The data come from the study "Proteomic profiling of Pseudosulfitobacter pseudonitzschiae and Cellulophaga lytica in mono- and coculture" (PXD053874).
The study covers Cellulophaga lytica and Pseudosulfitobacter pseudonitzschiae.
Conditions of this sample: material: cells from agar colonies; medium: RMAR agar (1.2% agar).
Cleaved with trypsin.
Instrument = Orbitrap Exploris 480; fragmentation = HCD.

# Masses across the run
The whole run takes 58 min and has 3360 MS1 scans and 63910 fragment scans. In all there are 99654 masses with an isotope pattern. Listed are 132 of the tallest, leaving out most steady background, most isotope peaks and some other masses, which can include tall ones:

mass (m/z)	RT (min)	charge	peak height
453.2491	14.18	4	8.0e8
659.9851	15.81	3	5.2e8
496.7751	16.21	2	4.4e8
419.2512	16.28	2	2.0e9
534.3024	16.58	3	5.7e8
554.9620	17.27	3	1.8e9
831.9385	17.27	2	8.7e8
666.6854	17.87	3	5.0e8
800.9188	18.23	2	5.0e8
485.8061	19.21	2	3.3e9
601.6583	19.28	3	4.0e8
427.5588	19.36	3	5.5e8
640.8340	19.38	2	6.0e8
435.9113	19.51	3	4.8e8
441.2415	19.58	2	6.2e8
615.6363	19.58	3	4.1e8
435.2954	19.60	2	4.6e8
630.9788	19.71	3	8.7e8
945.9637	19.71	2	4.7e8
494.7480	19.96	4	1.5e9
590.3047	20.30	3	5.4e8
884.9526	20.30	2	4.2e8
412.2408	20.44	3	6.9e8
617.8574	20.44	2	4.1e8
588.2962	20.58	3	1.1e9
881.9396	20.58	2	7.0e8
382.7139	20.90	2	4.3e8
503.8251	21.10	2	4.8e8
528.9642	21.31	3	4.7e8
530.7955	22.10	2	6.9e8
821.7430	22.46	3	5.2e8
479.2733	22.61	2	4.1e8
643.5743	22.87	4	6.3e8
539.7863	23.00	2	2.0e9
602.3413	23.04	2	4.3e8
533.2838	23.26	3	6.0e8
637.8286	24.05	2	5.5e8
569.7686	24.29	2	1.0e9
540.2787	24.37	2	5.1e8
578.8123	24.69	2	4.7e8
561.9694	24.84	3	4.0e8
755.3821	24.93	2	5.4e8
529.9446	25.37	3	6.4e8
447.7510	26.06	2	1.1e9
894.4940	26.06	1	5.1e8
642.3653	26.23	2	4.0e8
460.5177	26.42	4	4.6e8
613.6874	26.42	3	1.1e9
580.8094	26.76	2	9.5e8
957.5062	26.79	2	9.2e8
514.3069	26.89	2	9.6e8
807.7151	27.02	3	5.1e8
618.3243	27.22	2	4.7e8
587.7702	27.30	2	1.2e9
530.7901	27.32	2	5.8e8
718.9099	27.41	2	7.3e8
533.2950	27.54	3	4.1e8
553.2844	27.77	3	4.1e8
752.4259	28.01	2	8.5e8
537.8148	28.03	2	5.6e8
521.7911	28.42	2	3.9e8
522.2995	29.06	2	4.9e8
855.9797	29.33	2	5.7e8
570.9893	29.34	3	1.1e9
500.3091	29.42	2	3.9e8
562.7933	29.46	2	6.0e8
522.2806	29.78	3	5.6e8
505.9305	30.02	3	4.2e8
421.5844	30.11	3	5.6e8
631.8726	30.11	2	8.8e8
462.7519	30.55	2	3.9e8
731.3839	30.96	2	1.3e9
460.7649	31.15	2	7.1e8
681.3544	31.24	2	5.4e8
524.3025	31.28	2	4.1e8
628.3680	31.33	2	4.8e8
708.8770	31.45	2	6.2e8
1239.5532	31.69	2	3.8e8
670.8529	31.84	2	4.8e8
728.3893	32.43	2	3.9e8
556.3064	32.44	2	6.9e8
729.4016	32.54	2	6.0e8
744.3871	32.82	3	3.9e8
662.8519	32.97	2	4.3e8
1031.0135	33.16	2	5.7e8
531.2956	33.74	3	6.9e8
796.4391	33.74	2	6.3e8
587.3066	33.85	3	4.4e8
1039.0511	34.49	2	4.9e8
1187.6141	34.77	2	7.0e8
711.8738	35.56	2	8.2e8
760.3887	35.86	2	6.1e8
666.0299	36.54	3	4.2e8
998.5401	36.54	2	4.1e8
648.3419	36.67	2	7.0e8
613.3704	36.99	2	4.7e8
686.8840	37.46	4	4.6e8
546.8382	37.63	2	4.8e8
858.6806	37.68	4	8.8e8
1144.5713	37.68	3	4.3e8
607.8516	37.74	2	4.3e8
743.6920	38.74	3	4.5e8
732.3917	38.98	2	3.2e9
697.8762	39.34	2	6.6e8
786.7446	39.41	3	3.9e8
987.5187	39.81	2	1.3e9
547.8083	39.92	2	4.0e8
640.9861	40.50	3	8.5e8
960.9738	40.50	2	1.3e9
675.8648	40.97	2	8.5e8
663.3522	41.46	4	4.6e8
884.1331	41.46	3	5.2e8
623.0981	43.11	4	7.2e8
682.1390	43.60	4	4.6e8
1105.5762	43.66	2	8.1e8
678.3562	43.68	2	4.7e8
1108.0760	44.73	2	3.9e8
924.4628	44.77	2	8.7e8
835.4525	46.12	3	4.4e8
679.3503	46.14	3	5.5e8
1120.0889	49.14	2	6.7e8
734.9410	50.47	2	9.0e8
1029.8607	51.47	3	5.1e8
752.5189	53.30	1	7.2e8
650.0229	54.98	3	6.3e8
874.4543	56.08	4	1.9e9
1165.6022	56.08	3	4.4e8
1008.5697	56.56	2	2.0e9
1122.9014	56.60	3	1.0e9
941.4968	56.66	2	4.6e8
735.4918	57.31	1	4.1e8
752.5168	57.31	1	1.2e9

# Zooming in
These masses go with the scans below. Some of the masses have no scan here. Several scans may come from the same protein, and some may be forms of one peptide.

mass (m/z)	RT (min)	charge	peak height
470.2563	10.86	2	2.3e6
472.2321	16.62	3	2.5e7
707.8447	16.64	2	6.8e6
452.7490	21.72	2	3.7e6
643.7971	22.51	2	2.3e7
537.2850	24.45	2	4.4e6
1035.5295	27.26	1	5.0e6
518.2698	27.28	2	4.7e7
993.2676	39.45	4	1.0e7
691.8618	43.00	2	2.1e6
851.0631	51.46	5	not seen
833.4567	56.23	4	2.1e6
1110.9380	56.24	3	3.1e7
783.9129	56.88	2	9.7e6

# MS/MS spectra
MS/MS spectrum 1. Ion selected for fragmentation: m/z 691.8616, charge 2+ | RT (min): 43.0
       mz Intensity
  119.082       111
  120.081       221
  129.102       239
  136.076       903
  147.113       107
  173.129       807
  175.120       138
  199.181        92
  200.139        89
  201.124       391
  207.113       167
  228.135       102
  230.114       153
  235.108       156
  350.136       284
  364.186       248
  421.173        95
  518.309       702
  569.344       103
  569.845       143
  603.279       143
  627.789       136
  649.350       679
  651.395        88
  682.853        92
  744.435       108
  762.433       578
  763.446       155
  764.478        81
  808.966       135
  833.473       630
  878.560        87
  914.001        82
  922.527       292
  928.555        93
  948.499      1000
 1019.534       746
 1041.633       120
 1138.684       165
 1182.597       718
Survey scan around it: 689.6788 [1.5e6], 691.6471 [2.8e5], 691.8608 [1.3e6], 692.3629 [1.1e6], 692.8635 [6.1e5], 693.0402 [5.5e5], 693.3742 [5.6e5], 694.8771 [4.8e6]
Rank 1: SIYADALMPFVR - confident
Fragment ions: imm F at 120.081, imm Y at 136.076, a2 at 173.129, y1 at 175.120, b2 at 201.124, int YA-CO at 207.113, int YA at 235.108, int YAD at 350.136, b3 at 364.186, int YADA at 421.173, y4 at 518.309, b6-H2O at 603.279, y5 at 649.350, prec-H2O++ at 682.853, y6 at 762.433, y7 at 833.473, y8 at 948.499, y9 at 1019.534, y10 at 1182.597

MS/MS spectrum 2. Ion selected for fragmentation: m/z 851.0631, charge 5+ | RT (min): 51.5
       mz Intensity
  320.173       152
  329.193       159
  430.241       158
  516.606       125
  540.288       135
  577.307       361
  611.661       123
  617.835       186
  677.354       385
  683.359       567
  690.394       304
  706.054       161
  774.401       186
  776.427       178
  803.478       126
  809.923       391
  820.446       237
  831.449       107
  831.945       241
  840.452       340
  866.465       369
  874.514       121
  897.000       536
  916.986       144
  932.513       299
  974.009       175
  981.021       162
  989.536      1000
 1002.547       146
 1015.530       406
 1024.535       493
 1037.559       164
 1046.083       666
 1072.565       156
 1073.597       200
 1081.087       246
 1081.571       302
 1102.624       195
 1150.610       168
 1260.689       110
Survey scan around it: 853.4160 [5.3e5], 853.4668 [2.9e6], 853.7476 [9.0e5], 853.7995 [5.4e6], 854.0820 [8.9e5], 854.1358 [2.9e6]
Rank 1: YRPQTFKDVVGQQAITNTLLNAIQNNHLAQALLFTGPR - confident
Fragment ions: b2 at 320.173, y3 at 329.193, y4 at 430.241, b13+++ at 516.606, b14+++ at 540.288, y5 at 577.307, b16+++ at 611.661, b10++ at 617.835, b18+++ at 683.359, y6 at 690.394, b13++ at 774.401, y14++ at 776.427, y7 at 803.478, b14++ at 809.923, b22+++ at 820.446, y15-H2O++ at 831.449, y15-NH3++ at 831.945, y15++ at 840.452, b15++ at 866.465, y8 at 874.514, y16++ at 897.000, b16++ at 916.986, y17++ at 932.513, b17++ at 974.009, y18-NH3++ at 981.021, y18++ at 989.536, b18-H2O++ at 1015.530, b18++ at 1024.535, y19-NH3++ at 1037.559, y19++ at 1046.083, b19-NH3++ at 1072.565, b19++ at 1081.087, y20++ at 1102.624, y23++ at 1260.689

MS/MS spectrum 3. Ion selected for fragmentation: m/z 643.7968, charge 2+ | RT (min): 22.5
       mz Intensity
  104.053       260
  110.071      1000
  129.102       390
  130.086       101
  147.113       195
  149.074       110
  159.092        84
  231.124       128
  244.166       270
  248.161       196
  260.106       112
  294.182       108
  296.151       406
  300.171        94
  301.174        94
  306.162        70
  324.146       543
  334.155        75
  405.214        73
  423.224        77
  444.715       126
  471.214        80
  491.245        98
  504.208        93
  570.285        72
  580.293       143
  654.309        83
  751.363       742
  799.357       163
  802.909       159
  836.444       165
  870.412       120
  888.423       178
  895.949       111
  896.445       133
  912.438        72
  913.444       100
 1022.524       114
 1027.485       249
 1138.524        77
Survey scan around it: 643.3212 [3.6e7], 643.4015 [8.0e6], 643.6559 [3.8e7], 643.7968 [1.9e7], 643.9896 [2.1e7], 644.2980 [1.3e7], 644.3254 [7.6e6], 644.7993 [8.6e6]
Rank 1: MQNNNYVEFK - confident
Fragment ions: imm M at 104.053, y1-H2O at 129.102, y1-NH3 at 130.086, y1 at 147.113, b2 at 260.106, y2 at 294.182, y3-H2O at 405.214, y3 at 423.224, y7 at 913.444, y8 at 1027.485, y9-NH3 at 1138.524
Likely co-fragmented peptide: HWFVNDLKHPYNETK/3 at m/z 643.32, with y2 at 248.161, b2 at 324.146, b3 at 471.214, y4 at 491.245, b4 at 570.285, y5 at 654.309, y6 at 751.363, b6 at 799.357, y7 at 888.423, b7 at 912.438

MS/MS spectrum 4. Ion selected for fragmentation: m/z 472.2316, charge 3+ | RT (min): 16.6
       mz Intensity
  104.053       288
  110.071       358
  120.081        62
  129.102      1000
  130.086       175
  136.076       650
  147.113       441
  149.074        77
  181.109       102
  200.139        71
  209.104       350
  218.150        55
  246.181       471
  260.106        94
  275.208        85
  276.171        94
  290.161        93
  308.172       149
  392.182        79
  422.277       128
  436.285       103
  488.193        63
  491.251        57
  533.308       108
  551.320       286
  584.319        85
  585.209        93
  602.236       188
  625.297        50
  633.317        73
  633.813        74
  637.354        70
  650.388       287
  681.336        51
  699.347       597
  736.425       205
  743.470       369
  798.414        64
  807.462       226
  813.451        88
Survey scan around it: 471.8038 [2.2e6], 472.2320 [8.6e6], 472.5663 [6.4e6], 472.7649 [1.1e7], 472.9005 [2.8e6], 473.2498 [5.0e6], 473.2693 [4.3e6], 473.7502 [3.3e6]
Compared with scan 3, the neutral mass is about 128.09 Da heavier. The peaks in common include scan 3's b2 and y1. Shifted by that mass: scan 3's y2 to 422.277 (y3 here), y3 to 551.320 (y4 here).
Rank 1: MQNNNYVEFKK - confident
Fragment ions: imm M at 104.053, imm F at 120.081, y1-H2O at 129.102, y1-NH3 at 130.086, imm Y at 136.076, y1 at 147.113, b2 at 260.106, y2 at 275.208, int FK at 276.171, int YVE at 392.182, y3 at 422.277, b4 at 488.193, y4-H2O at 533.308, y4 at 551.320, b5-NH3 at 585.209, b5 at 602.236, y10-H2O++ at 633.317, y10-NH3++ at 633.813, y5 at 650.388, y6 at 813.451
Likely co-fragmented peptide: HAVYLDVK/2 at m/z 472.76, with b2 at 209.104, y2 at 246.181, b3 at 308.172, b5 at 584.319, y5 at 637.354, b6 at 699.347, y6 at 736.425, b7 at 798.414, y7 at 807.462

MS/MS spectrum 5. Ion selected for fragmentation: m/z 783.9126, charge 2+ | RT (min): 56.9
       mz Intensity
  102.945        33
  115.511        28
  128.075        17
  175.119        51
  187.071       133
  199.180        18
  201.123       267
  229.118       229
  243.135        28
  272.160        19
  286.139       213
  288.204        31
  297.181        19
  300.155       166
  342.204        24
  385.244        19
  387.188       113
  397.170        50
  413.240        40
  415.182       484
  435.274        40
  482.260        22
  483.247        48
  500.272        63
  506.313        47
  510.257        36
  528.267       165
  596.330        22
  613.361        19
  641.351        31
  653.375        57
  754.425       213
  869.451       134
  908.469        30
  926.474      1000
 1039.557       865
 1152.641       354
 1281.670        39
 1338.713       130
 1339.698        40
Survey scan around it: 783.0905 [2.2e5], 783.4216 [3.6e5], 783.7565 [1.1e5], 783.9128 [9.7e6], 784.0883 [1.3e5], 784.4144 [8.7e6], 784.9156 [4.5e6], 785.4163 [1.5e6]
Rank 1: DLGEILGDTFAFLR - confident
Fragment ions: y1 at 175.119, int GE at 187.071, a2 at 201.123, b2 at 229.118, int EI at 243.135, b3 at 286.139, y2 at 288.204, int LGE at 300.155, a4 at 387.188, b4-H2O at 397.170, int LGEI at 413.240, b4 at 415.182, y3 at 435.274, a5 at 500.272, y4 at 506.313, b5-H2O at 510.257, b5 at 528.267, b6 at 641.351, y5 at 653.375, y6 at 754.425, y7 at 869.451, y8-H2O at 908.469, y8 at 926.474, y9 at 1039.557, y10 at 1152.641, y12 at 1338.713

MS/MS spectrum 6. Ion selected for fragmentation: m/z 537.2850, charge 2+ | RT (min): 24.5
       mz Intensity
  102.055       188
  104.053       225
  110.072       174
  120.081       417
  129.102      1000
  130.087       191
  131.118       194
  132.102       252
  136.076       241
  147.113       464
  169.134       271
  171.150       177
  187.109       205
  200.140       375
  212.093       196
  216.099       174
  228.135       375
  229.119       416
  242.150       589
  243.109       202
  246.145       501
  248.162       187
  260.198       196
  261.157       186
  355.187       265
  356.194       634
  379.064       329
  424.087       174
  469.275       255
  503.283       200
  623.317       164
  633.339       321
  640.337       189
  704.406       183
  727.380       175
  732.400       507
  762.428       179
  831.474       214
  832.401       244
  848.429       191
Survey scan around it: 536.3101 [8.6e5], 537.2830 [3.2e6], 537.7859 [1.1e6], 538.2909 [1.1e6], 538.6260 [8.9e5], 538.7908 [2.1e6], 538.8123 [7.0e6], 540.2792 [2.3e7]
Rank 1: IQNLGNSTNL - confident
Fragment ions: y1 at 132.102, y2-H2O at 228.135, y2-NH3 at 229.119, b2 at 242.150, y2 at 246.145, b3 at 356.194, b4 at 469.275, b6-NH3 at 623.317, b6 at 640.337, b7 at 727.380, y8 at 832.401

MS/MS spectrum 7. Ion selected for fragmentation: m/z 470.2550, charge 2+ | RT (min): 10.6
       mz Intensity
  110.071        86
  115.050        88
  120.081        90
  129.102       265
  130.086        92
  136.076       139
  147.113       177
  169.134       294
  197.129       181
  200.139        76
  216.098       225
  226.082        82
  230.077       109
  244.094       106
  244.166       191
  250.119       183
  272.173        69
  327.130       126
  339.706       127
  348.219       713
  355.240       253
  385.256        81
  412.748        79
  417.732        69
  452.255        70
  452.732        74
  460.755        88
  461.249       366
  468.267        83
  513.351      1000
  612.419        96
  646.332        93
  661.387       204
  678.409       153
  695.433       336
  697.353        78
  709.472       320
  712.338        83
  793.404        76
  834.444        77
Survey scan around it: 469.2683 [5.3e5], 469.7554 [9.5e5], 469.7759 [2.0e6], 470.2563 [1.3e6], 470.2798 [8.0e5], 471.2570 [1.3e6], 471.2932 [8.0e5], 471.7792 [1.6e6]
Rank 1: YRPQTFK - fairly confident
Fragment ions: imm F at 120.081, y1-H2O at 129.102, y1-NH3 at 130.086, imm Y at 136.076, y1 at 147.113, prec-H2O++ at 461.249, b5 at 646.332, b6 at 793.404
Likely co-fragmented peptide: GGDPVPLRK/2 at m/z 469.78, with b2 at 115.050, b3 at 230.077, b4 at 327.130, y4 at 513.351, y5 at 612.419, y6 at 709.472

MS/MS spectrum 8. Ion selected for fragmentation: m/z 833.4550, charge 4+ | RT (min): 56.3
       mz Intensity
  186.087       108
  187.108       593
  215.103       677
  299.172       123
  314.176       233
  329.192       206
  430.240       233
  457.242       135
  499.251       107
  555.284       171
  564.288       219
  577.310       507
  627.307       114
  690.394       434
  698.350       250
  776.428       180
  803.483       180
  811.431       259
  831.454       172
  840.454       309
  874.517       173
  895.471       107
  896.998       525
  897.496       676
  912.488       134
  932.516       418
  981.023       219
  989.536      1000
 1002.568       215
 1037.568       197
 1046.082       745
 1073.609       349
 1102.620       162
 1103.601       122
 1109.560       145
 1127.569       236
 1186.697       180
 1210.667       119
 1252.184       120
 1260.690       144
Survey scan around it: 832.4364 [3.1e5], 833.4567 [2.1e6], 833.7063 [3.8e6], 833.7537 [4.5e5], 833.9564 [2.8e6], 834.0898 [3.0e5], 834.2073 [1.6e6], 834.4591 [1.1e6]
Relative to scan 2, the neutral mass is about 920.49 Da lighter. Shared peaks include that scan's y14++, y15++, y16++, y17++, y18++, y19++, y20++ and y23++.
Rank 1: DVVGQQAITNTLLNAIQNNHLAQALLFTGPR - confident
Fragment ions: int GQ at 186.087, a2 at 187.108, b2 at 215.103, int LNA at 299.172, b3 at 314.176, y3 at 329.192, y4 at 430.240, b5 at 499.251, y5 at 577.310, b6 at 627.307, y6 at 690.394, b7 at 698.350, y14++ at 776.428, y7 at 803.483, b8 at 811.431, y15-H2O++ at 831.454, y15++ at 840.454, y8 at 874.517, y16++ at 896.998, y16++ M+1 at 897.496, b9 at 912.488, y17++ at 932.516, y18-NH3++ at 981.023, y18++ at 989.536, y9 at 1002.568, y19-NH3++ at 1037.568, y19++ at 1046.082, y10 at 1073.609, y20++ at 1102.620, b11-H2O at 1109.560, b11 at 1127.569, y11 at 1186.697, y23-NH3++ at 1252.184, y23++ at 1260.690

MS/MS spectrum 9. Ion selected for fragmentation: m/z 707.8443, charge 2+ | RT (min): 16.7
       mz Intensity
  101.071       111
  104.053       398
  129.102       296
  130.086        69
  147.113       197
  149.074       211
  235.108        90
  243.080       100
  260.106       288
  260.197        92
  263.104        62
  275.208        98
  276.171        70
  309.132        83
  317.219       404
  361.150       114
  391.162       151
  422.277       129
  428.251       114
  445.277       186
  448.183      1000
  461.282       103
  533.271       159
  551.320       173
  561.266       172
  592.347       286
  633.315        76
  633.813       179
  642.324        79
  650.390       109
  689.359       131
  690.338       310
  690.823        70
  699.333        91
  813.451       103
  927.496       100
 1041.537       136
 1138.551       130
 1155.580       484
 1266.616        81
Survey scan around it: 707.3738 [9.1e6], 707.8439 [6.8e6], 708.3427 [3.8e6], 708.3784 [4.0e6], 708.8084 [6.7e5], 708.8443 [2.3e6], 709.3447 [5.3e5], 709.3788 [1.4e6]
Same neutral mass as scan 4, at another charge and at about the same time. Shared peaks include that scan's b2, y1, y2, y3, y4, y5 and y6.
Rank 1: MQNNNYVEFKK - confident
Fragment ions: imm Q at 101.071, imm M at 104.053, y1-H2O at 129.102, y1-NH3 at 130.086, y1 at 147.113, b2-NH3 at 243.080, b2 at 260.106, y2 at 275.208, int FK at 276.171, y3 at 422.277, y4 at 551.320, y10-H2O++ at 633.315, y10-NH3++ at 633.813, y10++ at 642.324, y5 at 650.390, prec-NH3++ at 699.333, y6 at 813.451, y7 at 927.496, y8 at 1041.537, y9-NH3 at 1138.551, y9 at 1155.580, y10-NH3 at 1266.616

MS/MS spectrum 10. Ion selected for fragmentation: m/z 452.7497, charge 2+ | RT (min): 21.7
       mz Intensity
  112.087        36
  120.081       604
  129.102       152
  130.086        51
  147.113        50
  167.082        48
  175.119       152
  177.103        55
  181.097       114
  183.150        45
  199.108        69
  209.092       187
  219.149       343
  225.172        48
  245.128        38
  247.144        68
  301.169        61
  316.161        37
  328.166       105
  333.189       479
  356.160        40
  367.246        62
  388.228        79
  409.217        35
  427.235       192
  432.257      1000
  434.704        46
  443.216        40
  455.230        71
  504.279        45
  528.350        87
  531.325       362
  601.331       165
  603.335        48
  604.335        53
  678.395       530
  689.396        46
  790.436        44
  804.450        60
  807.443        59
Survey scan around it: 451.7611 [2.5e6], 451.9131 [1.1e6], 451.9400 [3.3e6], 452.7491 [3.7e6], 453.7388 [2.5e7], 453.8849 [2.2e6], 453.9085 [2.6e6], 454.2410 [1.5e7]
Rank 1: EPFVVSAR - confident
Fragment ions: imm R-NH3 at 112.087, imm F at 120.081, y1 at 175.119, a2 at 199.108, b2-H2O at 209.092, int FV-CO at 219.149, int PF at 245.128, int FV at 247.144, y3-NH3 at 316.161, y3 at 333.189, b3-H2O at 356.160, y7++ at 388.228, y4 at 432.257, b4-H2O at 455.230, y5 at 531.325, int PFVVSA at 601.331, y6 at 678.395

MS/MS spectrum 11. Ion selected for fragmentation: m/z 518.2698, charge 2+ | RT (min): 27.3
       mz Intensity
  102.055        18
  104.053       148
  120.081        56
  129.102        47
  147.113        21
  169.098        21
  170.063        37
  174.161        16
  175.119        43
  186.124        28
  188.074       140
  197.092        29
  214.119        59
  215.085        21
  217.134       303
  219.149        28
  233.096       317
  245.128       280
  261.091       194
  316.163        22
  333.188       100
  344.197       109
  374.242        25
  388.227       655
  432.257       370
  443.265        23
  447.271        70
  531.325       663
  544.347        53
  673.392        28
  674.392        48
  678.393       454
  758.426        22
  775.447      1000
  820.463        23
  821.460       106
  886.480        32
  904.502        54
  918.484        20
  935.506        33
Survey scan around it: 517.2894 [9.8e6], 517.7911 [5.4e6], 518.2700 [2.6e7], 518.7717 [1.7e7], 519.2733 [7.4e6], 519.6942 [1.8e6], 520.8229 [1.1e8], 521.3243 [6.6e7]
Against scan 10, this peptide measures about 131.04 Da heavier. Shared peaks include scan 10's y1, y3, y4, y5, y6 and y7++.
Rank 1: MEPFVVSAR - confident
Fragment ions: imm E at 102.055, imm M at 104.053, imm F at 120.081, y1 at 175.119, int PF-CO at 217.134, a2 at 233.096, int PF at 245.128, b2 at 261.091, y3-NH3 at 316.163, y3 at 333.188, int PFV at 344.197, y7++ at 388.227, y4 at 432.257, int PFVV at 443.265, y5 at 531.325, y6 at 678.393, y7-NH3 at 758.426, y7 at 775.447, y8-H2O at 886.480

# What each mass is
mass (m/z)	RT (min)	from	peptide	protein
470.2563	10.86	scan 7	YRPQTFK	dnaX
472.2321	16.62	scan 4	MQNNNYVEFKK	Hypothetical membrane spanning protein (F0RGL8)
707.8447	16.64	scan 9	MQNNNYVEFKK	Hypothetical membrane spanning protein (F0RGL8)
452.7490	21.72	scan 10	EPFVVSAR	dnaX
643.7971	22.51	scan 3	MQNNNYVEFK	Hypothetical membrane spanning protein (F0RGL8)
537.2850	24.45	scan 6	IQNLGNSTNL	Hypothetical membrane spanning protein (F0RGL8)
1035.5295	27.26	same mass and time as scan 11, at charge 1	MEPFVVSAR	dnaX
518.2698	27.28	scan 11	MEPFVVSAR	dnaX
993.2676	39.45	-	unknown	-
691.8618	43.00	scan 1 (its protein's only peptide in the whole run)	SIYADALMPFVR	Alpha-ketoglutarate decarboxylase (F0RC08) (rests on one peptide)
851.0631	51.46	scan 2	YRPQTFKDVVGQQAITNTLLNAIQNNHLAQALLFTGPR	dnaX
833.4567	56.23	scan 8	DVVGQQAITNTLLNAIQNNHLAQALLFTGPR	dnaX
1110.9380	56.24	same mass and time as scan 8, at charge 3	DVVGQQAITNTLLNAIQNNHLAQALLFTGPR	dnaX
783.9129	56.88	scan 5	DLGEILGDTFAFLR	Hypothetical membrane spanning protein (F0RGL8)

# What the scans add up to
- Scans 2, 7, 8, 10 and 11: 5 peptides of DNA polymerase III subunit gamma/tau (dnaX, F0RIP5). These scans cover residues 1-9 and 11-48 of its 599 residues.
- Scans 3, 4, 5, 6 and 9: 4 peptides of Hypothetical membrane spanning protein (Celly_0208, F0RGL8). These scans cover residues 1-11, 14-27 and 285-294 of its 294 residues.